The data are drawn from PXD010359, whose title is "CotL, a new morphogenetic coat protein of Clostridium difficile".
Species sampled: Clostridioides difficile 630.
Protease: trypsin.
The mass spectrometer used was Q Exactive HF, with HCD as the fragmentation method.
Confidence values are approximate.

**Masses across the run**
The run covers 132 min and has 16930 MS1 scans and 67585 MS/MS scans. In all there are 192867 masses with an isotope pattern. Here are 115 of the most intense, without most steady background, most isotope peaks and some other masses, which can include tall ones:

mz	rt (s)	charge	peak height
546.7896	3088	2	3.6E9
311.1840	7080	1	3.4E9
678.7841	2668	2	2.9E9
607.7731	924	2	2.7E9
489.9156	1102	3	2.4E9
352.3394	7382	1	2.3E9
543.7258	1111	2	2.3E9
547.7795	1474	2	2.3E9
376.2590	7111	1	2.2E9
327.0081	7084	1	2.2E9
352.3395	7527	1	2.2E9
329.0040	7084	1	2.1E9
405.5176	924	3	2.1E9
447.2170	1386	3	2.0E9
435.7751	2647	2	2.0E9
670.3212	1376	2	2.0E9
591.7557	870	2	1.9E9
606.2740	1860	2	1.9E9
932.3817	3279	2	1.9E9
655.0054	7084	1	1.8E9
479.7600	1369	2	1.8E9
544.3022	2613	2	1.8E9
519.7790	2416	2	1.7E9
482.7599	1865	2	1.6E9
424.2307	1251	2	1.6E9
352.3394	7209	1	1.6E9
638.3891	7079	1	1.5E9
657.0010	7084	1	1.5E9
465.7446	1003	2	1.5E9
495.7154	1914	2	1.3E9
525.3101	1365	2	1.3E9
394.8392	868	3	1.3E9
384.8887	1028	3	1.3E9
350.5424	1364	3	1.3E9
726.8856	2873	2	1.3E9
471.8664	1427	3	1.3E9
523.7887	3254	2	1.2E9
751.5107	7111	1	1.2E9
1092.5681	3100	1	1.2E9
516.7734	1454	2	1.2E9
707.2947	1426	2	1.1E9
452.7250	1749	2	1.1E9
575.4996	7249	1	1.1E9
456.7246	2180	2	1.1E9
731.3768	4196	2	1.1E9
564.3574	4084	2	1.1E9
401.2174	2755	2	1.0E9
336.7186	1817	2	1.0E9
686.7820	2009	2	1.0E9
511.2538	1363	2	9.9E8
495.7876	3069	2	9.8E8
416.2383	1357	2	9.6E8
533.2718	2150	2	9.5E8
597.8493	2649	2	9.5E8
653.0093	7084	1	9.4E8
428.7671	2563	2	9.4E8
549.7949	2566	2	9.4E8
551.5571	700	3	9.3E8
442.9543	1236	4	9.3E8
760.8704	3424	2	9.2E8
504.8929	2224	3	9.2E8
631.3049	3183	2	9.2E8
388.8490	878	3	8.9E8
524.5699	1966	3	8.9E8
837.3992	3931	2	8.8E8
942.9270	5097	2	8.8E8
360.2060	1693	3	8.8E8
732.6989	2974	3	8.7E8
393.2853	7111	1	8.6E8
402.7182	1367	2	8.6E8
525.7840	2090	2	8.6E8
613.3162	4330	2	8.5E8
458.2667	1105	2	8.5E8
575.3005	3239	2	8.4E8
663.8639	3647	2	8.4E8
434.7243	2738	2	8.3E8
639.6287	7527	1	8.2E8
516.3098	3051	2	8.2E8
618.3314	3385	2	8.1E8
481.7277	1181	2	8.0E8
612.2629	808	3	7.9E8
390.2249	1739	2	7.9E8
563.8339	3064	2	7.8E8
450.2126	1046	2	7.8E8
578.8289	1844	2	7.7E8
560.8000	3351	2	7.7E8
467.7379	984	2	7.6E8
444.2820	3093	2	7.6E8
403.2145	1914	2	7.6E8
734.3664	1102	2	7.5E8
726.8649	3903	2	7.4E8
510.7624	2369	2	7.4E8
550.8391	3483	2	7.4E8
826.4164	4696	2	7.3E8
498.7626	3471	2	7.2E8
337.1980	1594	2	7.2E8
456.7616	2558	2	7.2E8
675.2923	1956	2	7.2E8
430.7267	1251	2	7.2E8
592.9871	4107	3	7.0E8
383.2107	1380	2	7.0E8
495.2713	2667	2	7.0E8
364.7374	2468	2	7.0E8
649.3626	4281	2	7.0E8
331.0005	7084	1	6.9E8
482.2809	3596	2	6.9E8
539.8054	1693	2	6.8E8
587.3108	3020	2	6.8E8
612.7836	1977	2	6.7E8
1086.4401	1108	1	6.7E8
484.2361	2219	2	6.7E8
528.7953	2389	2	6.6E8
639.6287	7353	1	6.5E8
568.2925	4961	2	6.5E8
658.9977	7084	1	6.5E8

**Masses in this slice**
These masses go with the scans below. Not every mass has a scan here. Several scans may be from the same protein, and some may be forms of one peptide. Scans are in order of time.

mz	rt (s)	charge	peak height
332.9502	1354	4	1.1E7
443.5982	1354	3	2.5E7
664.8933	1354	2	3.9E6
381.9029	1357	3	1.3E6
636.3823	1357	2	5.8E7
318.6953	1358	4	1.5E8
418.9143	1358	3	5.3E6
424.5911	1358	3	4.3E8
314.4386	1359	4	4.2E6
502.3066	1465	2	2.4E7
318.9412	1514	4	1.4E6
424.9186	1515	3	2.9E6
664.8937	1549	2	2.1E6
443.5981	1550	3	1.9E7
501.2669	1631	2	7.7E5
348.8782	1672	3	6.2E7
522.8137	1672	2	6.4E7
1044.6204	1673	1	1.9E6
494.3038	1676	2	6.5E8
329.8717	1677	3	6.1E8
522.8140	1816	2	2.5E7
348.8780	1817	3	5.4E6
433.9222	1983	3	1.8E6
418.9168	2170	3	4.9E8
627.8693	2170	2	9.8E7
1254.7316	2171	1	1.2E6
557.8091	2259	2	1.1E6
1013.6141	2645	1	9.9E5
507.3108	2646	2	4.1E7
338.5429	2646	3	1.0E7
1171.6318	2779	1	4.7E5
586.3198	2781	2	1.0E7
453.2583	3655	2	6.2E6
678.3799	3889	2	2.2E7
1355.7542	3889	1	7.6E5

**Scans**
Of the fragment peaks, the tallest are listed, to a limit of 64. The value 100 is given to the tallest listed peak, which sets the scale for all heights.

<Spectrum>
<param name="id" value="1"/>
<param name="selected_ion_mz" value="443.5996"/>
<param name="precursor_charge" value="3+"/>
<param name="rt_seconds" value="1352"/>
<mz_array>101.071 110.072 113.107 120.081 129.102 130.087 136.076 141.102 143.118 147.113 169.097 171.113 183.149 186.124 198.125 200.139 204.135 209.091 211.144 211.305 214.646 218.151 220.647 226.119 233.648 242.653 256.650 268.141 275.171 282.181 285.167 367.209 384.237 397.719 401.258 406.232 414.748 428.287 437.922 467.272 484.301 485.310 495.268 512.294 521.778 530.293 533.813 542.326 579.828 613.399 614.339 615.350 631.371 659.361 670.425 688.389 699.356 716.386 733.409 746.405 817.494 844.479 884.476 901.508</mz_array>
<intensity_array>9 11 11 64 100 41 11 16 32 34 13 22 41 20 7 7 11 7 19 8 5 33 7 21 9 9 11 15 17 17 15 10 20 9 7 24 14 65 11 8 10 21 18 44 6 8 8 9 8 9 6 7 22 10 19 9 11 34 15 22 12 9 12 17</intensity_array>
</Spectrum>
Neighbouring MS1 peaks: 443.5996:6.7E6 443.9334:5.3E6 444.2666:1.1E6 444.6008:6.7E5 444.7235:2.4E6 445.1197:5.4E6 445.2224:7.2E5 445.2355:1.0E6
Peptide: QRVQFGK[+57.0215]PIAK
How sure: highly likely, 90%
Next best: none
Source protein: Acyl-CoA dehydrogenase, short-chain specific (acdB, Q188I5)
Ions assigned: 147.113 [y1], 218.151 [y2], 428.287 [y4], 214.646 [y4(2+)], 613.399 [y5], 670.425 [y6], 817.494 [y7], 285.167 [b2], 384.237 [b3], 512.294 [b4], 256.650 [b4(2+)], 659.361 [b5], 716.386 [b6], 901.508 [b7], 129.102 [y1-18], 130.087 [y1-17], 200.139 [y2-18], 268.141 [b2-17], 367.209 [b3-17], 495.268 [b4-17], 699.356 [b6-17], 884.476 [b7-17], 101.071 [a1], 484.301 [a4], 631.371 [a5], 688.389 [a6], 437.922 [p-17(3+)], 183.149 [PI-28 internal], 211.144 [PI internal], 282.181 [PIA internal], 120.081 [imm. F]

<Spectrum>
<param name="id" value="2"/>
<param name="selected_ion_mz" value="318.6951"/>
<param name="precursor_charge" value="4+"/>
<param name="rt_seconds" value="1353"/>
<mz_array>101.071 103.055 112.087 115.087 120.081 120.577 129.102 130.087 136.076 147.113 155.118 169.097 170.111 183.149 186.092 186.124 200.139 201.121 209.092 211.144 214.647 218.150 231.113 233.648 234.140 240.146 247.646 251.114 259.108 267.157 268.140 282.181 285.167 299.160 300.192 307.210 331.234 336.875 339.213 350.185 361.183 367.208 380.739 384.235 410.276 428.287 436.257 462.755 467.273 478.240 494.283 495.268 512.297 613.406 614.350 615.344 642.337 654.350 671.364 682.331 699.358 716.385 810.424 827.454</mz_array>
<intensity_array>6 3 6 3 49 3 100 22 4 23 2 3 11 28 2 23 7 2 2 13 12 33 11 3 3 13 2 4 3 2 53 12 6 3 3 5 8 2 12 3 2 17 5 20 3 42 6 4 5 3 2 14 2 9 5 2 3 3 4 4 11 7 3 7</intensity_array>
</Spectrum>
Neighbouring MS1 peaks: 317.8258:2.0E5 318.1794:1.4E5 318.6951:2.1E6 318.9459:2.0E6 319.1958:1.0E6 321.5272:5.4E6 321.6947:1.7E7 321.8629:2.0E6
Compared with scan 1, the neutral mass is about 57.03 Da lighter. Shared peaks include scan 1's b2, b3, b4, b6, y1, y2, y4 and y4(2+). Shifted by that mass: that scan's y6 to 613.406.
Peptide: QRVQFGKPIAK
How sure: almost certain, 99%
Next best: none
Source protein: Acyl-CoA dehydrogenase, short-chain specific (acdB, Q188I5)
Ions assigned: 147.113 [y1], 218.150 [y2], 331.234 [y3], 428.287 [y4], 214.647 [y4(2+)], 613.406 [y6], 380.739 [y7(2+)], 285.167 [b2], 384.235 [b3], 512.297 [b4], 716.385 [b6], 129.102 [y1-18], 130.087 [y1-17], 200.139 [y2-18], 201.121 [y2-17], 410.276 [y4-18], 436.257 [y8-17(2+)], 267.157 [b2-18], 268.140 [b2-17], 367.208 [b3-17], 494.283 [b4-18], 495.268 [b4-17], 247.646 [b4-18(2+)], 642.337 [b5-17], 699.358 [b6-17], 350.185 [b6-17(2+)], 827.454 [b7-17], 462.755 [b8-17(2+)], 101.071 [a1], 183.149 [PI-28 internal], 186.124 [GK internal], 211.144 [PI internal], 282.181 [PIA internal], 112.087 [imm. R-17], 120.081 [imm. F]

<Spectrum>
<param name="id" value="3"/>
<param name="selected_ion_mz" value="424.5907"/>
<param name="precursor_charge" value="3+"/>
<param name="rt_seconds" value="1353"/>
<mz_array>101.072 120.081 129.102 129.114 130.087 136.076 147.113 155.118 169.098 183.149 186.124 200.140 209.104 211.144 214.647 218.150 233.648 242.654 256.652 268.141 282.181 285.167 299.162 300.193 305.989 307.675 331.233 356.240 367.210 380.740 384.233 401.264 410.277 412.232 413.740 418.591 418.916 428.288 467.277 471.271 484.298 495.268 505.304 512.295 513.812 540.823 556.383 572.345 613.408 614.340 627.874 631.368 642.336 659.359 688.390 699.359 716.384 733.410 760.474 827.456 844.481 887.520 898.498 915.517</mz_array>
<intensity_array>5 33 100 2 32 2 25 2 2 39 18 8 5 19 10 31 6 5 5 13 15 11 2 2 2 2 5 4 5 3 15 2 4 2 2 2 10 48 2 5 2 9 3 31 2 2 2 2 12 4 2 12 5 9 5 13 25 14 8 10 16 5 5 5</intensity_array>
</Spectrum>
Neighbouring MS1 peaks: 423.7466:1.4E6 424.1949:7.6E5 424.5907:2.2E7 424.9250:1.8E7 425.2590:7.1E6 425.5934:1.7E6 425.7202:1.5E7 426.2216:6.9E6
Same neutral mass as scan 2, at another charge and at about the same time. Shared peaks include that scan's b6, y1, y2, y3, y4, y4(2+), y6 and y7(2+).
Peptide: QRVQFGKPIAK
How sure: almost certain, 99%
Next best: none
Source protein: Acyl-CoA dehydrogenase, short-chain specific (acdB, Q188I5)
Ions assigned: 147.113 [y1], 218.150 [y2], 331.233 [y3], 428.288 [y4], 214.647 [y4(2+)], 556.383 [y5], 613.408 [y6], 760.474 [y7], 380.740 [y7(2+)], 285.167 [b2], 384.233 [b3], 512.295 [b4], 256.652 [b4(2+)], 659.359 [b5], 716.384 [b6], 844.481 [b7], 471.271 [b8(2+)], 129.102 [y1-18], 130.087 [y1-17], 200.140 [y2-18], 410.277 [y4-18], 268.141 [b2-17], 367.210 [b3-17], 495.268 [b4-17], 642.336 [b5-17], 699.359 [b6-17], 827.456 [b7-17], 413.740 [b7-18(2+)], 101.072 [a1], 356.240 [a3], 484.298 [a4], 631.368 [a5], 688.390 [a6], 418.591 [p-18(3+)], 418.916 [p-17(3+)], 183.149 [PI-28 internal], 186.124 [GK internal], 211.144 [PI internal], 282.181 [PIA internal], 120.081 [imm. F], 129.114 [imm. R]

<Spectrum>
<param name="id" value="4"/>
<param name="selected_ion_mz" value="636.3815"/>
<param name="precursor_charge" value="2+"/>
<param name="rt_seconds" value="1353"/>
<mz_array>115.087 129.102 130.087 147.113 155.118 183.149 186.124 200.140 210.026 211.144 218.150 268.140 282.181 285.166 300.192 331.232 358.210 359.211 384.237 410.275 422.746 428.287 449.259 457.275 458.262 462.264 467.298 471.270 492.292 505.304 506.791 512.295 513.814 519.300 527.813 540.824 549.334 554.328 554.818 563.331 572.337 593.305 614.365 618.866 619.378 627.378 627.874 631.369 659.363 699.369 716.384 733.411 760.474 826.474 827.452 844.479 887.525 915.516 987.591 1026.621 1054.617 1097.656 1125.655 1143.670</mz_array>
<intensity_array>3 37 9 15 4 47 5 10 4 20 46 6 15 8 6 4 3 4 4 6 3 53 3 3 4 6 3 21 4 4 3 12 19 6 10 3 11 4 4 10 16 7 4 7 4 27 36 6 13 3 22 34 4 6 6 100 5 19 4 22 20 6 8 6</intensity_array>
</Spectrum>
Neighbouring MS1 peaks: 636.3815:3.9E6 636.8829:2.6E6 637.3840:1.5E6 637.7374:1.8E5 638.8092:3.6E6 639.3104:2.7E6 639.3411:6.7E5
The same neutral mass as scan 3, in a different charge state and at about the same time. The peaks in common include scan 3's b6, b7, b8(2+), y1, y2, y3, y4 and y7.
Peptide: QRVQFGKPIAK
How sure: almost certain, 99%
Next best: none
Source protein: Acyl-CoA dehydrogenase, short-chain specific (acdB, Q188I5)
Ions assigned: 147.113 [y1], 218.150 [y2], 331.232 [y3], 428.287 [y4], 760.474 [y7], 987.591 [y9], 285.166 [b2], 384.237 [b3], 512.295 [b4], 659.363 [b5], 716.384 [b6], 844.479 [b7], 422.746 [b7(2+)], 471.270 [b8(2+)], 1054.617 [b9], 527.813 [b9(2+)], 1125.655 [b10], 563.331 [b10(2+)], 129.102 [y1-18], 130.087 [y1-17], 200.140 [y2-18], 410.275 [y4-18], 268.140 [b2-17], 826.474 [b7-18], 827.452 [b7-17], 462.264 [b8-18(2+)], 519.300 [b9-17(2+)], 554.328 [b10-18(2+)], 554.818 [b10-17(2+)], 631.369 [a5], 1026.621 [a9], 1097.656 [a10], 627.378 [p-18(2+)], 627.874 [p-17(2+)], 183.149 [PI-28 internal], 186.124 [GK internal], 211.144 [PI internal], 282.181 [PIA internal]

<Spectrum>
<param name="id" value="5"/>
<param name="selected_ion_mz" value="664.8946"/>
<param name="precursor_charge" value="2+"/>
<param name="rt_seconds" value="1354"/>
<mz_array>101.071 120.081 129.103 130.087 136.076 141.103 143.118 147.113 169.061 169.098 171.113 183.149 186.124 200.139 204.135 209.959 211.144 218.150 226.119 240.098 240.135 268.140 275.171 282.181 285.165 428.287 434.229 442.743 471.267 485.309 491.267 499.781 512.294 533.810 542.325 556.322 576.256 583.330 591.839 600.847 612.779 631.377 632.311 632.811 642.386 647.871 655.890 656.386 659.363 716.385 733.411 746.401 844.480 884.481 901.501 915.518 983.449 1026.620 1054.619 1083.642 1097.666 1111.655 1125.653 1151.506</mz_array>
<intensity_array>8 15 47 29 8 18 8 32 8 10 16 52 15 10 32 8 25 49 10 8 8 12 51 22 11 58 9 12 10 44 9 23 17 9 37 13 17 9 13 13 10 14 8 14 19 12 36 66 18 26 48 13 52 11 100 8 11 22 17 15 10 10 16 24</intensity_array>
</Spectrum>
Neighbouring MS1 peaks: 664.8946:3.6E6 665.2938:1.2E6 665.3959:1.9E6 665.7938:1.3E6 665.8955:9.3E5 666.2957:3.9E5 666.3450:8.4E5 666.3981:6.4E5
Same neutral mass as scan 1, in a different charge state and at about the same time. Recurring here: scan 1's b2, b4, b5, b6, b7, y1, y2 and y4.
Peptide: QRVQFGK[+57.0215]PIAK
How sure: more likely than not, 75%
Next best: none
Source protein: Acyl-CoA dehydrogenase, short-chain specific (acdB, Q188I5), if the peptide is right
Ions assigned: 147.113 [y1], 218.150 [y2], 428.287 [y4], 285.165 [b2], 512.294 [b4], 659.363 [b5], 716.385 [b6], 901.501 [b7], 499.781 [b8(2+)], 556.322 [b9(2+)], 591.839 [b10(2+)], 129.103 [y1-18], 130.087 [y1-17], 200.139 [y2-18], 268.140 [b2-17], 884.481 [b7-17], 442.743 [b7-17(2+)], 491.267 [b8-17(2+)], 583.330 [b10-17(2+)], 101.071 [a1], 655.890 [p-18(2+)], 656.386 [p-17(2+)], 183.149 [PI-28 internal], 211.144 [PI internal], 282.181 [PIA internal], 120.081 [imm. F]

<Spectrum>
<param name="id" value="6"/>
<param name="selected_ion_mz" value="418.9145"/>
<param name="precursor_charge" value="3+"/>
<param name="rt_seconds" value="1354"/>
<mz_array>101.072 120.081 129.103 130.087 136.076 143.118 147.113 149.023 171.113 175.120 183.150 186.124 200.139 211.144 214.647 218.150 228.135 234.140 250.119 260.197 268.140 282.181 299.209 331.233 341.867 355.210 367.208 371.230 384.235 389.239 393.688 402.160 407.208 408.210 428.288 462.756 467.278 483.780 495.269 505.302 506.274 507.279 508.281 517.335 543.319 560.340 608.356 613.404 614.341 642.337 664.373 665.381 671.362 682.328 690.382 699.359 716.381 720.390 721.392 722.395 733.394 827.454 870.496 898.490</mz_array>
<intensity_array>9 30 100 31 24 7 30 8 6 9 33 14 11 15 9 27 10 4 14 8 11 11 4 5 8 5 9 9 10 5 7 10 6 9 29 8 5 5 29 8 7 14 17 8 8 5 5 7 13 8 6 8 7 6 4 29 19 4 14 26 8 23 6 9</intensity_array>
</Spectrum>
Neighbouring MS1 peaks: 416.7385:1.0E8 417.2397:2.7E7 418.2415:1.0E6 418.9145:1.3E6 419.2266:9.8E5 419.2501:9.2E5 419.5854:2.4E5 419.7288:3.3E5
Against scan 4, the neutral mass is about 17.03 Da lighter. Recurring here: that scan's y1, y2, y3 and y4. Moved by the same mass: scan 4's b2 to 268.140, b3 to 367.208, b4 to 495.269, b5 to 642.337, b6 to 699.359.
Peptide: [-17.0265]-QRVQFGKPIAK
How sure: almost certain, 99%
Next best: none
Source protein: Acyl-CoA dehydrogenase, short-chain specific (acdB, Q188I5)
Ions assigned: 147.113 [y1], 218.150 [y2], 331.233 [y3], 428.288 [y4], 214.647 [y4(2+)], 613.404 [y6], 268.140 [b2], 367.208 [b3], 495.269 [b4], 642.337 [b5], 699.359 [b6], 827.454 [b7], 462.756 [b8(2+)], 129.103 [y1-18], 130.087 [y1-17], 200.139 [y2-18], 682.328 [b6-17], 614.341 [a5], 671.362 [a6], 282.181 [PIA internal], 384.235 [RVQ internal], 101.072 [imm. Q], 120.081 [imm. F]

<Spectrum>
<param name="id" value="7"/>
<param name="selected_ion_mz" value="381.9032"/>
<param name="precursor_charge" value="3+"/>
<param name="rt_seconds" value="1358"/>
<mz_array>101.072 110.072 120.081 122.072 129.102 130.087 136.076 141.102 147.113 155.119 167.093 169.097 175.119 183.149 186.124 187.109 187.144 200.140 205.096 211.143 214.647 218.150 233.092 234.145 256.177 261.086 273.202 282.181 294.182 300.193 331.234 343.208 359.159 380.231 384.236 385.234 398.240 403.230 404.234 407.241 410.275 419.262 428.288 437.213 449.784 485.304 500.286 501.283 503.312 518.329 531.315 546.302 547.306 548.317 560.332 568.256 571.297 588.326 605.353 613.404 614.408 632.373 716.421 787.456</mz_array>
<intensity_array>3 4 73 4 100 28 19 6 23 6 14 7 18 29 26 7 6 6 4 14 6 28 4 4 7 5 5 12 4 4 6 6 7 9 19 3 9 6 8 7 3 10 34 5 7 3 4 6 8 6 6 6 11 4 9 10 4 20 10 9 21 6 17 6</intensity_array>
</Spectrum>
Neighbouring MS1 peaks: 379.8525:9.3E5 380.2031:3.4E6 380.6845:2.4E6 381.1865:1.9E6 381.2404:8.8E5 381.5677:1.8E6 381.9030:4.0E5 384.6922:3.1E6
Relative to scan 4, the neutral mass is about 128.06 Da lighter. Recurring here: scan 4's y1, y2, y3 and y4. Shifted by that mass, divided by the ion's charge: that scan's b3 to 256.177 (b2 here), b4 to 384.236 (b3 here), b6 to 588.326 (b5 here), b7 to 716.421 (b6 here), b8(2+) to 407.241 (b7(2+) here).
Peptide: RVQFGKPIAK
How sure: almost certain, 99%
Next best: none
Source protein: Acyl-CoA dehydrogenase, short-chain specific (acdB, Q188I5)
Ions assigned: 147.113 [y1], 218.150 [y2], 331.234 [y3], 428.288 [y4], 214.647 [y4(2+)], 613.404 [y6], 256.177 [b2], 384.236 [b3], 588.326 [b5], 716.421 [b6], 407.241 [b7(2+)], 129.102 [y1-18], 130.087 [y1-17], 200.140 [y2-18], 410.275 [y4-18], 120.081 [b2-17(2+)], 571.297 [b5-17], 398.240 [b7-18(2+)], 560.332 [a5], 282.181 [PIA internal], 101.072 [imm. Q]

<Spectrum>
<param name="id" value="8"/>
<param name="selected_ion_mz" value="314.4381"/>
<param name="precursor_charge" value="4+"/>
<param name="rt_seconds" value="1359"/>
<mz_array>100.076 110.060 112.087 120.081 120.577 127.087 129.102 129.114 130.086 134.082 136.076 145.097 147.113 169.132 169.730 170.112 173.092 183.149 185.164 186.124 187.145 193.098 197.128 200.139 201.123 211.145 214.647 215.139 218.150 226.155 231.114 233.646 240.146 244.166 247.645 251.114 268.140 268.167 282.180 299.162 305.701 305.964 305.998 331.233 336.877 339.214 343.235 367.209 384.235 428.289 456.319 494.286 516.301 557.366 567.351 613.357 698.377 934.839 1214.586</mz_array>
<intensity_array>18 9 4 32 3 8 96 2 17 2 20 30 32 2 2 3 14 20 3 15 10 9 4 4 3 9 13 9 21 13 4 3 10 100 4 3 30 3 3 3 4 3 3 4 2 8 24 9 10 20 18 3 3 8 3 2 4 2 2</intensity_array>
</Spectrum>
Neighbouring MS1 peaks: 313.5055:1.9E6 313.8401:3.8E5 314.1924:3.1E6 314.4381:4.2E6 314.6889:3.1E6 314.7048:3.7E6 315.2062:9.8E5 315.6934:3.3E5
Same neutral mass as scan 6, in a different charge state and at about the same time. Recurring here: scan 6's b2, b3, y1, y2, y3, y4 and y4(2+).
Peptide: [-17.0265]-QRVQFGKPIAK
How sure: almost certain, 99%
Next best: none
Source protein: Acyl-CoA dehydrogenase, short-chain specific (acdB, Q188I5)
Ions assigned: 147.113 [y1], 218.150 [y2], 331.233 [y3], 428.289 [y4], 214.647 [y4(2+)], 268.140 [b2], 367.209 [b3], 129.102 [y1-18], 130.086 [y1-17], 200.139 [y2-18], 201.123 [y2-17], 251.114 [b2-17], 240.146 [a2], 339.214 [a3], 282.180 [PIA internal], 384.235 [RVQ internal], 112.087 [imm. R-17], 120.081 [imm. F], 129.114 [imm. R]

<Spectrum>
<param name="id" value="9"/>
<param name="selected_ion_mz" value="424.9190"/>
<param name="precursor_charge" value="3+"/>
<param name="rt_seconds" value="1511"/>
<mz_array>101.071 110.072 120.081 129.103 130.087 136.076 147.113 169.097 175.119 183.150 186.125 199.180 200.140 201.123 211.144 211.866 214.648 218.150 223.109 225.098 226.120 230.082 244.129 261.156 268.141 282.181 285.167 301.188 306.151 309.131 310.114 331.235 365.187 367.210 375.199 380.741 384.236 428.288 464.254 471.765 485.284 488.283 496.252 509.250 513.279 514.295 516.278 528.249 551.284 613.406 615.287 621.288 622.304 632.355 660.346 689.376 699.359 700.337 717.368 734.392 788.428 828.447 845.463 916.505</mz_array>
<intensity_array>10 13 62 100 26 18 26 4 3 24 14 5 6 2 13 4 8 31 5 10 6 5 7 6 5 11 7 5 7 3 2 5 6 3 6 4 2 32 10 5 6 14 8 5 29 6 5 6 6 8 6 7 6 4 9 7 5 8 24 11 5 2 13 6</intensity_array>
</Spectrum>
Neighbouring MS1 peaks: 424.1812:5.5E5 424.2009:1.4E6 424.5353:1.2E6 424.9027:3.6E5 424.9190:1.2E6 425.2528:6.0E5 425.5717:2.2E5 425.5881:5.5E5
Against scan 2, the neutral mass is about 0.98 Da heavier. Shared peaks include scan 2's b3, y1, y2, y3, y4, y4(2+), y6 and y7(2+). Moved by the same mass: scan 2's b4 to 513.279, b6 to 717.368.
Peptide: QRVQ[+0.9840]FGKPIAK
How sure: almost certain, 99%
Next best: none
Source protein: Acyl-CoA dehydrogenase, short-chain specific (acdB, Q188I5)
Ions assigned: 147.113 [y1], 218.150 [y2], 331.235 [y3], 428.288 [y4], 214.648 [y4(2+)], 613.406 [y6], 380.741 [y7(2+)], 285.167 [b2], 384.236 [b3], 513.279 [b4], 660.346 [b5], 717.368 [b6], 845.463 [b7], 471.765 [b8(2+)], 129.103 [y1-18], 130.087 [y1-17], 200.140 [y2-18], 201.123 [y2-17], 268.141 [b2-17], 367.210 [b3-17], 496.252 [b4-17], 699.359 [b6-18], 700.337 [b6-17], 101.071 [a1], 485.284 [a4], 632.355 [a5], 689.376 [a6], 183.150 [PI-28 internal], 186.125 [GK internal], 211.144 [PI internal], 282.181 [PIA internal], 120.081 [imm. F]

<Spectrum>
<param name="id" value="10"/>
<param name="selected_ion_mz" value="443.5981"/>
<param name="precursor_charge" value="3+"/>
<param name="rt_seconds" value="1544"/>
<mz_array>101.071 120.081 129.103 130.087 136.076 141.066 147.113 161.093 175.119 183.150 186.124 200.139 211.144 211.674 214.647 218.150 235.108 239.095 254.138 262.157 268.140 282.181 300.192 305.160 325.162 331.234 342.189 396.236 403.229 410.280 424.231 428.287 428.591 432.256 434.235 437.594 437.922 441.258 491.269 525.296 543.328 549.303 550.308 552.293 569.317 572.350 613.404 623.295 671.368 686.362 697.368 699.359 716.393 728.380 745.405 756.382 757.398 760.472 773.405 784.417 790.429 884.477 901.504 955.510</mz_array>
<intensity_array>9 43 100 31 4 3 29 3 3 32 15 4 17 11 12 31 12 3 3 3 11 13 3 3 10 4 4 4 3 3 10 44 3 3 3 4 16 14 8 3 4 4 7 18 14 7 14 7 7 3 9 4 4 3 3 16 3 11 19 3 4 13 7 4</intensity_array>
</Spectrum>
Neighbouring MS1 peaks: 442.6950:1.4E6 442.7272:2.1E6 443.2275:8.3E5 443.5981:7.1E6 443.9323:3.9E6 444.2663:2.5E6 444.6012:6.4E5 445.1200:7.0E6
The same precursor as scan 1, but 3 min later. A modification may sit on another residue here, which would move the fragments between the two sites. Shared peaks include scan 1's b7, y1, y2, y4 and y4(2+).
Peptide: [+57.0215]-QRVQFGKPIAK
How sure: more likely than not, 80%
Next best: none
Source protein: Acyl-CoA dehydrogenase, short-chain specific (acdB, Q188I5), if the peptide is right
Ions assigned: 147.113 [y1], 218.150 [y2], 331.234 [y3], 428.287 [y4], 214.647 [y4(2+)], 613.404 [y6], 760.472 [y7], 572.350 [y10(2+)], 342.189 [b2], 441.258 [b3], 569.317 [b4], 716.393 [b5], 773.405 [b6], 901.504 [b7], 129.103 [y1-18], 130.087 [y1-17], 200.139 [y2-18], 410.280 [y4-18], 325.162 [b2-17], 424.231 [b3-17], 552.293 [b4-17], 699.359 [b5-17], 756.382 [b6-17], 884.477 [b7-17], 491.269 [b8-17(2+)], 437.594 [p-18(3+)], 437.922 [p-17(3+)], 183.150 [PI-28 internal], 186.124 [GK internal], 211.144 [PI internal], 282.181 [PIA internal], 101.071 [imm. Q], 120.081 [imm. F]

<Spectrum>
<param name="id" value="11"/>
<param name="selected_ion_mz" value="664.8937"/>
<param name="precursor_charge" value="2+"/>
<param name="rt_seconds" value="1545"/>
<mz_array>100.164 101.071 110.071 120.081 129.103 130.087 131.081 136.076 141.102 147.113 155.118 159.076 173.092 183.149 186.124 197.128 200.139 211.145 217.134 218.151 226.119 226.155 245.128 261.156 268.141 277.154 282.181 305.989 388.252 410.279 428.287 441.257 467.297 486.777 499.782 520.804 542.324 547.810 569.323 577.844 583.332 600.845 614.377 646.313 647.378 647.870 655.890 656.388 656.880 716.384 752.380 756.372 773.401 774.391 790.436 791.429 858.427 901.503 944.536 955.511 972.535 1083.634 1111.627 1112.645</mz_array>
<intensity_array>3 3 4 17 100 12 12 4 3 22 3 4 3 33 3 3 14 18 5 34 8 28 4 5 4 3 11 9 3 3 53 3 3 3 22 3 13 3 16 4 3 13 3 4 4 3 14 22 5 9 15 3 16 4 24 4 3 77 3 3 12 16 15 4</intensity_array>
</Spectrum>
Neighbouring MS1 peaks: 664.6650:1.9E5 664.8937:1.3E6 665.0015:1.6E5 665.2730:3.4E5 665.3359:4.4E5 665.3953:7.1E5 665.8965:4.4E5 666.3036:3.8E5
The same neutral mass as scan 1, in a different charge state, but 3 min later. A modification may sit on another residue here, which would move the fragments between the two sites. The peaks in common include that scan's b7, y1, y2 and y4.
Peptide: [+57.0215]-QRVQFGKPIAK
How sure: more likely than not, 70%
Next best: none
Source protein: Acyl-CoA dehydrogenase, short-chain specific (acdB, Q188I5), if the peptide is right
Ions assigned: 147.113 [y1], 218.151 [y2], 428.287 [y4], 441.257 [b3], 569.323 [b4], 716.384 [b5], 773.401 [b6], 901.503 [b7], 499.782 [b8(2+)], 1111.627 [b9], 129.103 [y1-18], 130.087 [y1-17], 200.139 [y2-18], 410.279 [y4-18], 756.372 [b6-17], 547.810 [b9-17(2+)], 583.332 [b10-17(2+)], 655.890 [p-18(2+)], 656.388 [p-17(2+)], 183.149 [PI-28 internal], 186.124 [GK internal], 211.145 [PI internal], 226.155 [KP internal], 282.181 [PIA internal], 101.071 [imm. Q], 120.081 [imm. F]

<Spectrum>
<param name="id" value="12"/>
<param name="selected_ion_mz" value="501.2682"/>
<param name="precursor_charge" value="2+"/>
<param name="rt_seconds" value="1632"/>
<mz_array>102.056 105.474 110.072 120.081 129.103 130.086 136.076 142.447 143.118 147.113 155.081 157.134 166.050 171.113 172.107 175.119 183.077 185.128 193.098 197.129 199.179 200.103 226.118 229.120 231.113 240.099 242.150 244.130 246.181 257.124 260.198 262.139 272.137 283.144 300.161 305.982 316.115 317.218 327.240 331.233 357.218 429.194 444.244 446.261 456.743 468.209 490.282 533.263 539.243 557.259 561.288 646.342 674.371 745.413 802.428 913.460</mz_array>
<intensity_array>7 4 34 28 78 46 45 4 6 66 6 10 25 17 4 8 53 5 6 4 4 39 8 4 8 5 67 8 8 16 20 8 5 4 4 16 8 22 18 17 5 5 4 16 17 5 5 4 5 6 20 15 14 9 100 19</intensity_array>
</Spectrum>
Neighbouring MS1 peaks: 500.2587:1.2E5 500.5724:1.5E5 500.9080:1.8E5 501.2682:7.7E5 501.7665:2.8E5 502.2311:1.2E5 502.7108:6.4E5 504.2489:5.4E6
Peptide: AQGALDEAVK
How sure: almost certain, 99%
Next best: none
Source protein: Acyl-CoA dehydrogenase, short-chain specific (acdB, Q188I5)
Ions assigned: 147.113 [y1], 246.181 [y2], 317.218 [y3], 446.261 [y4], 561.288 [y5], 674.371 [y6], 745.413 [y7], 802.428 [y8], 200.103 [b2], 257.124 [b3], 129.103 [y1-18], 130.086 [y1-17], 913.460 [y9-17], 456.743 [y9-18(2+)], 183.077 [b2-17], 240.099 [b3-17], 539.243 [b6-17], 172.107 [a2], 143.118 [AV-28 internal], 157.134 [AL-28 internal], 171.113 [AV internal], 185.128 [AL internal], 229.120 [LD internal], 242.150 [GAL internal], 316.115 [DEA internal], 102.056 [imm. E]

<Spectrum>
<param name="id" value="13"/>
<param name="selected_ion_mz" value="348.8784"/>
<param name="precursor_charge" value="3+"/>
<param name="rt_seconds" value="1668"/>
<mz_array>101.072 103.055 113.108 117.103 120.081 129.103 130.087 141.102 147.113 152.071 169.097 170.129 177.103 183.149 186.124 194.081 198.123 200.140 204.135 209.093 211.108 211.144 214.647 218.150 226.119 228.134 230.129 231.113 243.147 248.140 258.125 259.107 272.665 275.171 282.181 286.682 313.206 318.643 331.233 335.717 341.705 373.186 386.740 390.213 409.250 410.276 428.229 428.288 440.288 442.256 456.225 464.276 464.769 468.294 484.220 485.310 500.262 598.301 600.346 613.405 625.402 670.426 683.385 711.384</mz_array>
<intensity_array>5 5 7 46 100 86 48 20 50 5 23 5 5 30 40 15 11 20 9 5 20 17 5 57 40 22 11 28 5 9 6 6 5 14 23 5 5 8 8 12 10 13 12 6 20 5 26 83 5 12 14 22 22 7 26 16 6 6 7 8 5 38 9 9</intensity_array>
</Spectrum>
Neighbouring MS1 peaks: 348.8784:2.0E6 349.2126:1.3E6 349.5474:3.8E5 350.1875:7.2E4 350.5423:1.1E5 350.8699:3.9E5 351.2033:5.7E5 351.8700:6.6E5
Against scan 7, the neutral mass is about 99.07 Da lighter. The peaks in common include that scan's y1, y2, y3, y4 and y4(2+).
Peptide: VQFGK[+57.0215]PIAK
How sure: highly likely, 90%
Next best: none
Source protein: Acyl-CoA dehydrogenase, short-chain specific (acdB, Q188I5)
Ions assigned: 147.113 [y1], 218.150 [y2], 331.233 [y3], 428.288 [y4], 214.647 [y4(2+)], 613.405 [y5], 670.426 [y6], 335.717 [y6(2+)], 409.250 [y7(2+)], 228.134 [b2], 129.103 [y1-18], 130.087 [y1-17], 410.276 [y4-18], 464.769 [y8-17(2+)], 211.108 [b2-17], 200.140 [a2], 183.149 [PI-28 internal], 211.144 [PI internal], 243.147 [GK[+57.0215] internal], 282.181 [PIA internal], 390.213 [FGK[+57.0215] internal], 101.072 [imm. Q], 120.081 [imm. F]

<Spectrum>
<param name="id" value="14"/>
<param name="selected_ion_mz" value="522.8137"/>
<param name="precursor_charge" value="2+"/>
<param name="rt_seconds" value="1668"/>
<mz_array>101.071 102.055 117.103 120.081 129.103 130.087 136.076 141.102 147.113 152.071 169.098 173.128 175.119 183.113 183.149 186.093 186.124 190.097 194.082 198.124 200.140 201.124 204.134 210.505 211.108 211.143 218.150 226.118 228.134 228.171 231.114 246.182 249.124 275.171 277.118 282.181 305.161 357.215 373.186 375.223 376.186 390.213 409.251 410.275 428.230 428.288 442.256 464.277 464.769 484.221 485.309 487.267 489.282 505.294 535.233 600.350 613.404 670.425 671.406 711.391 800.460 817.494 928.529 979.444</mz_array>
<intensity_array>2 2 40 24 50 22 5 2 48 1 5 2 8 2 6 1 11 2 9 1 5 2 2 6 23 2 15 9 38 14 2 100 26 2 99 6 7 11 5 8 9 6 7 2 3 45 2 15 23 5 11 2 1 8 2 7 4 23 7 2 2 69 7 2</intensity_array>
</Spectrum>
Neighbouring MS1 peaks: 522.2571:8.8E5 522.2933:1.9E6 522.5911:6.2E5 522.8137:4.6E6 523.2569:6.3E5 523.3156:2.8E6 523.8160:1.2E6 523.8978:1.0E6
Same neutral mass as scan 13, at another charge and at about the same time. Shared peaks include scan 13's b2, y1, y2, y4, y5, y6 and y7(2+).
Peptide: VQFGK[+57.0215]PIAK
How sure: more likely than not, 75%
Next best: none
Source protein: Acyl-CoA dehydrogenase, short-chain specific (acdB, Q188I5), if the peptide is right
Ions assigned: 147.113 [y1], 218.150 [y2], 428.288 [y4], 613.404 [y5], 670.425 [y6], 817.494 [y7], 409.251 [y7(2+)], 228.134 [b2], 129.103 [y1-18], 130.087 [y1-17], 201.124 [y2-17], 410.275 [y4-18], 800.460 [y7-17], 928.529 [y8-17], 464.769 [y8-17(2+)], 211.108 [b2-17], 200.140 [a2], 183.149 [PI-28 internal], 211.143 [PI internal], 282.181 [PIA internal], 390.213 [FGK[+57.0215] internal], 487.267 [FGK[+57.0215]P internal], 101.071 [imm. Q], 120.081 [imm. F]

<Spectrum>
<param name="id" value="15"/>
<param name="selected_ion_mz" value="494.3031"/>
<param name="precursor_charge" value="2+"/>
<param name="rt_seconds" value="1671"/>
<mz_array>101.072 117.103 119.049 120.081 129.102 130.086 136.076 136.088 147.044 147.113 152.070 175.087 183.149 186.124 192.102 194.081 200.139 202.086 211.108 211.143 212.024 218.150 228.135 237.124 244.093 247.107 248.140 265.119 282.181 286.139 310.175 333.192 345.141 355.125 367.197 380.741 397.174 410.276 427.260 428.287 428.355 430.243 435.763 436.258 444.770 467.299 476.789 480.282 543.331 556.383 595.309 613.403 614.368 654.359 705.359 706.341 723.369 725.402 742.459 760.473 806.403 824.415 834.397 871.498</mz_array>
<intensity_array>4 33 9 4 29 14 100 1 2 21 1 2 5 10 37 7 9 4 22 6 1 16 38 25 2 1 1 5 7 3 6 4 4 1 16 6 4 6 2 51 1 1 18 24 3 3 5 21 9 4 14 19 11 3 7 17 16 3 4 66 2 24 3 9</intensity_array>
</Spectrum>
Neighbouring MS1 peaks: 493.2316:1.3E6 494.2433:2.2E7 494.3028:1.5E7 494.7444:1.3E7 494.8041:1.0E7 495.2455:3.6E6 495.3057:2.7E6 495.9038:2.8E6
Against scan 13, the neutral mass is about 57.02 Da lighter. Shared peaks include that scan's b2, y1, y2 and y4. Shifted by that mass, divided by the ion's charge: scan 13's y5 to 556.383, y6 to 613.403, y7(2+) to 380.741.
Peptide: VQFGKPIAK
How sure: almost certain, 99%
Next best: none
Source protein: Acyl-CoA dehydrogenase, short-chain specific (acdB, Q188I5)
Ions assigned: 147.113 [y1], 218.150 [y2], 428.287 [y4], 556.383 [y5], 613.403 [y6], 760.473 [y7], 380.741 [y7(2+)], 444.770 [y8(2+)], 228.135 [b2], 129.102 [y1-18], 130.086 [y1-17], 410.276 [y4-18], 871.498 [y8-17], 436.258 [y8-17(2+)], 211.108 [b2-17], 200.139 [a2], 282.181 [PIA internal], 333.192 [FGK internal], 430.243 [FGKP internal], 101.072 [imm. Q], 120.081 [imm. F]

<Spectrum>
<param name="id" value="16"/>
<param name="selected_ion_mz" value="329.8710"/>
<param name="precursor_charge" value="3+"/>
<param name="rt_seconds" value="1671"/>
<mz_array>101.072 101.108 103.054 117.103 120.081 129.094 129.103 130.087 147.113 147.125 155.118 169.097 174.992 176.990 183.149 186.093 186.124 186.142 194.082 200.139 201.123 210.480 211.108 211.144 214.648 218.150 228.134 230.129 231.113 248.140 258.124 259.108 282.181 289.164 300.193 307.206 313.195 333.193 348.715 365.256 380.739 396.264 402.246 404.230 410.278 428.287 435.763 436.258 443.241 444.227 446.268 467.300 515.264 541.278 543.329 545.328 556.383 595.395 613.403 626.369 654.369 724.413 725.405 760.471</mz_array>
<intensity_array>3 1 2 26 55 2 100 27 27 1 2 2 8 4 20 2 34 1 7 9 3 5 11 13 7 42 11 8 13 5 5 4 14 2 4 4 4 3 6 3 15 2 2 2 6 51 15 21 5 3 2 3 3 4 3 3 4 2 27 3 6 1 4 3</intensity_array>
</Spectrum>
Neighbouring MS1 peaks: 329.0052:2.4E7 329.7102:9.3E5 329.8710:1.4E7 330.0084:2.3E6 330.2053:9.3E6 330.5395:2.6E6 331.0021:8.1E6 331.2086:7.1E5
Same neutral mass as scan 15, in a different charge state and at about the same time. Shared peaks include that scan's b2, y1, y2, y4, y5, y6, y7 and y7(2+).
Peptide: VQFGKPIAK
How sure: almost certain, 99%
Next best: none
Source protein: Acyl-CoA dehydrogenase, short-chain specific (acdB, Q188I5)
Ions assigned: 147.113 [y1], 218.150 [y2], 428.287 [y4], 214.648 [y4(2+)], 556.383 [y5], 613.403 [y6], 307.206 [y6(2+)], 760.471 [y7], 380.739 [y7(2+)], 228.134 [b2], 129.103 [y1-18], 130.087 [y1-17], 201.123 [y2-17], 410.278 [y4-18], 436.258 [y8-17(2+)], 211.108 [b2-17], 200.139 [a2], 183.149 [PI-28 internal], 186.124 [GK internal], 211.144 [PI internal], 282.181 [PIA internal], 333.193 [FGK internal], 101.072 [imm. Q], 101.108 [imm. K], 120.081 [imm. F]

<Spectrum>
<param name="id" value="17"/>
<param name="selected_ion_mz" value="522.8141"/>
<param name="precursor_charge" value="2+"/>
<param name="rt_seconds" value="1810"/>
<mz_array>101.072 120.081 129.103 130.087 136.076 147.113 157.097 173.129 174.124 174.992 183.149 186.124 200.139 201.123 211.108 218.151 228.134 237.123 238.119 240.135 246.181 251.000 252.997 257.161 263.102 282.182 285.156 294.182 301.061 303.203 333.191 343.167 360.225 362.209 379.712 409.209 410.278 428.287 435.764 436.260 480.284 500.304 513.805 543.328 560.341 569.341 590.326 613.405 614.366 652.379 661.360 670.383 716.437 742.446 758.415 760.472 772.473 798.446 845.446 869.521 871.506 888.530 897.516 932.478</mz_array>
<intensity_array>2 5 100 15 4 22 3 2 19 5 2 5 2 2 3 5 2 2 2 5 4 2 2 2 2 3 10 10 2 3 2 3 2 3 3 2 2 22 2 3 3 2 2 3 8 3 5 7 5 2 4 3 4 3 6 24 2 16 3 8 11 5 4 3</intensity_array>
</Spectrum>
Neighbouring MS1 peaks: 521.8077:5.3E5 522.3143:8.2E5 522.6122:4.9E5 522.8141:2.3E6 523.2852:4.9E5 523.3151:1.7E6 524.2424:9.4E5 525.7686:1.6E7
The same neutral mass as scan 13, in a different charge state, but 2 min later. A modification may sit on another residue here, which would move the fragments between the two sites. Shared peaks include that scan's y1, y2 and y4.
Peptide: [+57.0215]-VQFGKPIAK
How sure: highly likely, 90%
Next best: none
Source protein: Acyl-CoA dehydrogenase, short-chain specific (acdB, Q188I5)
Ions assigned: 147.113 [y1], 218.151 [y2], 428.287 [y4], 613.405 [y6], 760.472 [y7], 888.530 [y8], 157.097 [b1], 285.156 [b2], 130.087 [y1-17], 200.139 [y2-18], 201.123 [y2-17], 410.278 [y4-18], 871.506 [y8-17], 436.260 [y8-17(2+)], 129.103 [a1], 257.161 [a2], 513.805 [p-18(2+)], 186.124 [GK internal], 282.182 [PIA internal], 333.191 [FGK internal], 101.072 [imm. Q], 120.081 [imm. F]

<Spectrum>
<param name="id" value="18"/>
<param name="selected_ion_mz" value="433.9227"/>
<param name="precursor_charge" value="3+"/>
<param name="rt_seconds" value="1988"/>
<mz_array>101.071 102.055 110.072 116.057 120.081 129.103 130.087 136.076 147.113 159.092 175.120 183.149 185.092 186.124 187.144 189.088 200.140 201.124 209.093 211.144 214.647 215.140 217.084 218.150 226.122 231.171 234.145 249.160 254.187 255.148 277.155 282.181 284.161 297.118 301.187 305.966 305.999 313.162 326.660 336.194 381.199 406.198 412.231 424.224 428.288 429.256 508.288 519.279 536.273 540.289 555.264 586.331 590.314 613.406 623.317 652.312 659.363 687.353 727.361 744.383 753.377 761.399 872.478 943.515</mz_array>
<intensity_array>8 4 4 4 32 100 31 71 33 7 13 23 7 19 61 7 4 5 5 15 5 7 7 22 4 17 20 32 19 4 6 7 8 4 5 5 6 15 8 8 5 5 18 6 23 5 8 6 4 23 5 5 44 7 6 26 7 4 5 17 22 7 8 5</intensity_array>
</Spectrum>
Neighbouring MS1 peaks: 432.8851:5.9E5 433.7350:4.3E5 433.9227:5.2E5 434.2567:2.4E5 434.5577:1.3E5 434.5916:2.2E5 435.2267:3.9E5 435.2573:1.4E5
Relative to scan 2, this peptide measures about 27.99 Da heavier. Recurring here: scan 2's y1, y2, y4, y4(2+) and y6. Moved by the same mass: scan 2's b2 to 313.162, b3 to 412.231, b4 to 540.289, b6 to 744.383.
Peptide: [+27.9949]-QRVQFGKPIAK
How sure: highly likely, 85%
Next best: none
Source protein: Acyl-CoA dehydrogenase, short-chain specific (acdB, Q188I5)
Ions assigned: 147.113 [y1], 218.150 [y2], 428.288 [y4], 214.647 [y4(2+)], 613.406 [y6], 313.162 [b2], 412.231 [b3], 540.289 [b4], 687.353 [b5], 744.383 [b6], 872.478 [b7], 129.103 [y1-18], 130.087 [y1-17], 200.140 [y2-18], 201.124 [y2-17], 727.361 [b6-17], 659.363 [a5], 282.181 [PIA internal], 101.071 [imm. Q], 120.081 [imm. F]

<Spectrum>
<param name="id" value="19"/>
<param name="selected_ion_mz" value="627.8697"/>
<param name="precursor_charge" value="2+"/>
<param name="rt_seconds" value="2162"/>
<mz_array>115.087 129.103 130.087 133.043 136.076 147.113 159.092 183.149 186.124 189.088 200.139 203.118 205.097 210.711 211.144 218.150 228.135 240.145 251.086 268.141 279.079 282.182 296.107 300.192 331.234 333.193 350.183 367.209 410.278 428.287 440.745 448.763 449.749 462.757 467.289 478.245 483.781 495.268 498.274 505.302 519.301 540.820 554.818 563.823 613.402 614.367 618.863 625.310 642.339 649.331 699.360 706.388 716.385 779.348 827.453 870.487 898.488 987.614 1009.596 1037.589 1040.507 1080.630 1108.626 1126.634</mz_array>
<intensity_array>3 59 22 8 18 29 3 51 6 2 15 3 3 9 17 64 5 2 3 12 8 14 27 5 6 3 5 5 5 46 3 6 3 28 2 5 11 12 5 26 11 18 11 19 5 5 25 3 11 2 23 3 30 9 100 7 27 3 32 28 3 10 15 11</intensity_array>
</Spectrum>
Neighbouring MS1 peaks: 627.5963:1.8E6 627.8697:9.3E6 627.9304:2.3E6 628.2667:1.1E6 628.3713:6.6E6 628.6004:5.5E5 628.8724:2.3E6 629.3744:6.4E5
The same neutral mass as scan 8, at another charge, but 13 min later. The peaks in common include that scan's b2, b3, y1, y2, y3 and y4.
Peptide: [-17.0265]-QRVQFGKPIAK
How sure: almost certain, 99%
Next best: none
Source protein: Acyl-CoA dehydrogenase, short-chain specific (acdB, Q188I5)
Ions assigned: 147.113 [y1], 218.150 [y2], 331.234 [y3], 428.287 [y4], 613.402 [y6], 268.141 [b2], 367.209 [b3], 495.268 [b4], 642.339 [b5], 699.360 [b6], 350.183 [b6(2+)], 827.453 [b7], 462.757 [b8(2+)], 1037.589 [b9], 519.301 [b9(2+)], 1108.626 [b10], 554.818 [b10(2+)], 129.103 [y1-18], 130.087 [y1-17], 200.139 [y2-18], 410.278 [y4-18], 478.245 [b4-17], 625.310 [b5-17], 240.145 [a2], 1009.596 [a9], 1080.630 [a10], 618.863 [p-18(2+)], 183.149 [PI-28 internal], 186.124 [GK internal], 205.097 [FG internal], 211.144 [PI internal], 228.135 [VQ internal], 282.182 [PIA internal], 333.193 [FGK internal]

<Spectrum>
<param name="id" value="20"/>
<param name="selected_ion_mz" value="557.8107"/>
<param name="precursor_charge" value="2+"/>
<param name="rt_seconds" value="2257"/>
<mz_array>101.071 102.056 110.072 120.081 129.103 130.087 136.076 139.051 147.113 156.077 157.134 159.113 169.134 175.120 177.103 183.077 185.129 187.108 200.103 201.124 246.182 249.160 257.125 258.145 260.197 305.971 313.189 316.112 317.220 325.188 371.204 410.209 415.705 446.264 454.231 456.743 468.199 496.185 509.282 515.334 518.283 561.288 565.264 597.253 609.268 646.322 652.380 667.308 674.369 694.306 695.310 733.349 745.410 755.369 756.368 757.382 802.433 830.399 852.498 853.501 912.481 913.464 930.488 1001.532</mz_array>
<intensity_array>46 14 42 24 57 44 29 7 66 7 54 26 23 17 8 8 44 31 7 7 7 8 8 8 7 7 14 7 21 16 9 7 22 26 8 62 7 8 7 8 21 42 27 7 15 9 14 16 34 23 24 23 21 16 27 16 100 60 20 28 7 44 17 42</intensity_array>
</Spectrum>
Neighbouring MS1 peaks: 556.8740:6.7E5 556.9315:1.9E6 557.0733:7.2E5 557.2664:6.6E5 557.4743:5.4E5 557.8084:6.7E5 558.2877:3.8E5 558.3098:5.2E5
Relative to scan 12, the neutral mass is about 113.09 Da heavier. Recurring here: scan 12's y1, y2, y3, y4, y5, y6, y7 and y8. Moved by the same mass: that scan's b2 to 313.189 (b3 here).
Peptide: IAQGALDEAVK
How sure: almost certain, 99%
Next best: none
Source protein: Acyl-CoA dehydrogenase, short-chain specific (acdB, Q188I5)
Ions assigned: 147.113 [y1], 246.182 [y2], 317.220 [y3], 446.264 [y4], 561.288 [y5], 674.369 [y6], 745.410 [y7], 802.433 [y8], 930.488 [y9], 1001.532 [y10], 185.129 [b2], 313.189 [b3], 129.103 [y1-18], 130.087 [y1-17], 912.481 [y9-18], 913.464 [y9-17], 456.743 [y9-18(2+)], 157.134 [a2], 200.103 [AQ internal], 257.125 [AQG internal], 101.071 [imm. Q], 102.056 [imm. E]

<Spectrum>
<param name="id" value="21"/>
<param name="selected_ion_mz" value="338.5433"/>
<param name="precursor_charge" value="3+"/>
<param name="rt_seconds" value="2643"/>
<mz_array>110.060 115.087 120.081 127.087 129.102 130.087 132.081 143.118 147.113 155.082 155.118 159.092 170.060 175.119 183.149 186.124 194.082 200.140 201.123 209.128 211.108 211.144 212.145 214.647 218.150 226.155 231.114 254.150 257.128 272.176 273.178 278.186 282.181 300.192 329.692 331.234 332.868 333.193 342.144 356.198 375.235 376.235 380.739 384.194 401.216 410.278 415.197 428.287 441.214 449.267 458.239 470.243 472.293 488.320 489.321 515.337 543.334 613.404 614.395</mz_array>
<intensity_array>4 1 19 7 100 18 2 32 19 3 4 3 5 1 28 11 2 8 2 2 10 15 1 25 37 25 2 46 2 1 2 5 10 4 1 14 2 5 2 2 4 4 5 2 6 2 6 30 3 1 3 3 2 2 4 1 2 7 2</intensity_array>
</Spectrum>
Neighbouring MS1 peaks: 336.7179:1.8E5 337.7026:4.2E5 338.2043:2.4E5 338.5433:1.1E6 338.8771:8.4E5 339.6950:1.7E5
Against scan 15, the neutral mass is about 26.02 Da heavier. Shared peaks include that scan's y1, y2, y4, y6 and y7(2+). Shifted by that mass: that scan's b2 to 254.150.
Peptide: [+26.0157]-VQFGKPIAK
How sure: highly likely, 90%
Next best: none
Source protein: Acyl-CoA dehydrogenase, short-chain specific (acdB, Q188I5)
Ions assigned: 147.113 [y1], 218.150 [y2], 331.234 [y3], 428.287 [y4], 214.647 [y4(2+)], 613.404 [y6], 380.739 [y7(2+)], 254.150 [b2], 401.216 [b3], 458.239 [b4], 129.102 [y1-18], 130.087 [y1-17], 200.140 [y2-18], 201.123 [y2-17], 410.278 [y4-18], 384.194 [b3-17], 441.214 [b4-17], 333.193 [b6-18(2+)], 226.155 [a2], 332.868 [p-17(3+)], 183.149 [PI-28 internal], 186.124 [GK internal], 211.144 [PI internal], 282.181 [PIA internal], 120.081 [imm. F], 212.145 [PI internal M+1]

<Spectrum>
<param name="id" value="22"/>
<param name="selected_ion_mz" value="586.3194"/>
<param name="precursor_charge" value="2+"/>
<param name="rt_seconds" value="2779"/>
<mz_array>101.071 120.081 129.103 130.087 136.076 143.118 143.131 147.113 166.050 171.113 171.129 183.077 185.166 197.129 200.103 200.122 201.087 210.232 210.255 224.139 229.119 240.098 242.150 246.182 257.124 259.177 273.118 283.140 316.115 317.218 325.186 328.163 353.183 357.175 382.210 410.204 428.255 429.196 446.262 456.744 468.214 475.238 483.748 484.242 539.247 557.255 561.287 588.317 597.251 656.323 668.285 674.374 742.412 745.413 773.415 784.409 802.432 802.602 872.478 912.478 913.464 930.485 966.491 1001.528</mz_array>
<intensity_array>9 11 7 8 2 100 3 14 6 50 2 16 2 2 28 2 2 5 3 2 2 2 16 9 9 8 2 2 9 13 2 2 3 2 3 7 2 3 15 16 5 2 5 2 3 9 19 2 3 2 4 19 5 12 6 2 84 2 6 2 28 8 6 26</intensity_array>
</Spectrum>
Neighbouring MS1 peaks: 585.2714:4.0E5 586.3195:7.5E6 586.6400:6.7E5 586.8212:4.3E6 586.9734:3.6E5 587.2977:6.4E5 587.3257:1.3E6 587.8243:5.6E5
Compared with scan 20, this peptide measures about 57.02 Da heavier. Shared peaks include scan 20's y3, y4, y5, y6, y7, y8, y9 and y10. Moved by the same mass: that scan's b2 to 242.150 (b3 here).
Peptide: GIAQGALDEAVK
How sure: almost certain, 99%
Next best: none
Source protein: Acyl-CoA dehydrogenase, short-chain specific (acdB, Q188I5)
Ions assigned: 147.113 [y1], 246.182 [y2], 317.218 [y3], 446.262 [y4], 561.287 [y5], 674.374 [y6], 745.413 [y7], 802.432 [y8], 930.485 [y9], 1001.528 [y10], 171.113 [b2], 242.150 [b3], 129.103 [y1-18], 130.087 [y1-17], 428.255 [y4-18], 784.409 [y8-18], 912.478 [y9-18], 913.464 [y9-17], 456.744 [y9-18(2+)], 224.139 [b3-18], 353.183 [b4-17], 410.204 [b5-17], 143.118 [a2], 183.077 [EA-18 internal], 200.103 [AQ internal], 201.087 [EA internal], 229.119 [LD internal], 257.124 [AQG internal], 316.115 [DEA internal], 328.163 [AQGA internal], 357.175 [GALD internal], 429.196 [ALDE internal], 101.071 [imm. Q]

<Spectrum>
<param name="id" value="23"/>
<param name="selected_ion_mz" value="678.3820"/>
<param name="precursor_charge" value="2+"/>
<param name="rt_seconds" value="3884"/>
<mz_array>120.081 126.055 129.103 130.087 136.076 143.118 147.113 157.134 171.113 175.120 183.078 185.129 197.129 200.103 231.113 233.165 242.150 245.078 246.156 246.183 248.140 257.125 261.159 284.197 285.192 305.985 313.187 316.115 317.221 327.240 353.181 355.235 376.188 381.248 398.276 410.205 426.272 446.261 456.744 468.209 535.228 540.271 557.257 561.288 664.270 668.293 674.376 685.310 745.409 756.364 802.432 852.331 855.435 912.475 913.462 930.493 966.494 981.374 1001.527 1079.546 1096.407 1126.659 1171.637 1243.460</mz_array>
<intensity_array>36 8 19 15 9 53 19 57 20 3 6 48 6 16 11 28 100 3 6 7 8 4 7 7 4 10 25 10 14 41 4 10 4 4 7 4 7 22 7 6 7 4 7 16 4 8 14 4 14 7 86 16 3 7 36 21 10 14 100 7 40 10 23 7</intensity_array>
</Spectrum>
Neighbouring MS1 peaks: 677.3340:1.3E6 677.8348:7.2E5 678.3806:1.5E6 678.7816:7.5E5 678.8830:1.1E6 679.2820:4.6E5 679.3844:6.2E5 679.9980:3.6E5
Against scan 22, this peptide measures about 184.13 Da heavier. Recurring here: scan 22's y3, y4, y5, y6, y7, y8, y9 and y10. Moved by the same mass: scan 22's b2 to 355.235 (b4 here), b3 to 426.272 (b5 here).
Peptide: ALGIAQGALDEAVK
How sure: almost certain, 99%
Next best: none
Source protein: Acyl-CoA dehydrogenase, short-chain specific (acdB, Q188I5)
Ions assigned: 147.113 [y1], 246.183 [y2], 317.221 [y3], 446.261 [y4], 561.288 [y5], 674.376 [y6], 745.409 [y7], 802.432 [y8], 930.493 [y9], 1001.527 [y10], 1171.637 [y12], 185.129 [b2], 242.150 [b3], 355.235 [b4], 426.272 [b5], 129.103 [y1-18], 130.087 [y1-17], 912.475 [y9-18], 913.462 [y9-17], 456.744 [y9-18(2+)], 157.134 [a2], 327.240 [a4], 398.276 [a5], 143.118 [LG-28 internal], 171.113 [LG internal], 200.103 [AQ internal], 245.078 [DE internal], 257.125 [AQG internal], 284.197 [LGI internal], 313.187 [IAQ internal], 316.115 [DEA internal]

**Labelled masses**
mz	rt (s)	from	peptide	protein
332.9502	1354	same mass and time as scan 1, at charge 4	QRVQFGK[+57.0215]PIAK	acdB
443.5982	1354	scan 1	QRVQFGK[+57.0215]PIAK	acdB
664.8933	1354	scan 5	QRVQFGK[+57.0215]PIAK (uncertain)	acdB, if the peptide is right
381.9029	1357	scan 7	RVQFGKPIAK	acdB
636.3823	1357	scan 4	QRVQFGKPIAK	acdB
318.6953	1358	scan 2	QRVQFGKPIAK	acdB
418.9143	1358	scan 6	[-17.0265]-QRVQFGKPIAK	acdB
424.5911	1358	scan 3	QRVQFGKPIAK	acdB
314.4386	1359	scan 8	[-17.0265]-QRVQFGKPIAK	acdB
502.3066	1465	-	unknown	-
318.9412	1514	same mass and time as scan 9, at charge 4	QRVQ[+0.9840]FGKPIAK	acdB
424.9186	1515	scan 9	QRVQ[+0.9840]FGKPIAK	acdB
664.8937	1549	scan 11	[+57.0215]-QRVQFGKPIAK (uncertain)	acdB, if the peptide is right
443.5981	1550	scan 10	[+57.0215]-QRVQFGKPIAK (uncertain)	acdB, if the peptide is right
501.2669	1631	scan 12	AQGALDEAVK	acdB
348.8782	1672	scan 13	VQFGK[+57.0215]PIAK	acdB
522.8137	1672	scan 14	VQFGK[+57.0215]PIAK (uncertain)	acdB, if the peptide is right
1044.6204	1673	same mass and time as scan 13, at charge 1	VQFGK[+57.0215]PIAK	acdB
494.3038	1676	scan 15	VQFGKPIAK	acdB
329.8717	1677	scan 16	VQFGKPIAK	acdB
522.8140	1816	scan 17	[+57.0215]-VQFGKPIAK	acdB
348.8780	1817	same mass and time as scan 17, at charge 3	[+57.0215]-VQFGKPIAK	acdB
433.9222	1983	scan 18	[+27.9949]-QRVQFGKPIAK	acdB
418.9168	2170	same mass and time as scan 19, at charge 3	[-17.0265]-QRVQFGKPIAK	acdB
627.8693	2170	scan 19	[-17.0265]-QRVQFGKPIAK	acdB
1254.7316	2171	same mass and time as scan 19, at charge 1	[-17.0265]-QRVQFGKPIAK	acdB
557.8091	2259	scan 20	IAQGALDEAVK	acdB
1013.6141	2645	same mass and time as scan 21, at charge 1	[+26.0157]-VQFGKPIAK	acdB
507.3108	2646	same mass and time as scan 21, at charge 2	[+26.0157]-VQFGKPIAK	acdB
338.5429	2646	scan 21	[+26.0157]-VQFGKPIAK	acdB
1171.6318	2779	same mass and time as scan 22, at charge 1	GIAQGALDEAVK	acdB
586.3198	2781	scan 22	GIAQGALDEAVK	acdB
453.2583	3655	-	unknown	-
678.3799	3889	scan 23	ALGIAQGALDEAVK	acdB
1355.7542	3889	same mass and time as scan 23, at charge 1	ALGIAQGALDEAVK	acdB

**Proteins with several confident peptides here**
- Scans 1, 2, 3, 4, 6, 7, 8, 9, 12, 13, 15, 16, 17, 18, 19, 20, 21, 22 and 23: 7 peptides of Acyl-CoA dehydrogenase, short-chain specific (acdB, Q188I5). These scans cover residues 248-261 and 265-275 of its 377 residues. Scans 5, 10, 11 and 14 may belong here too.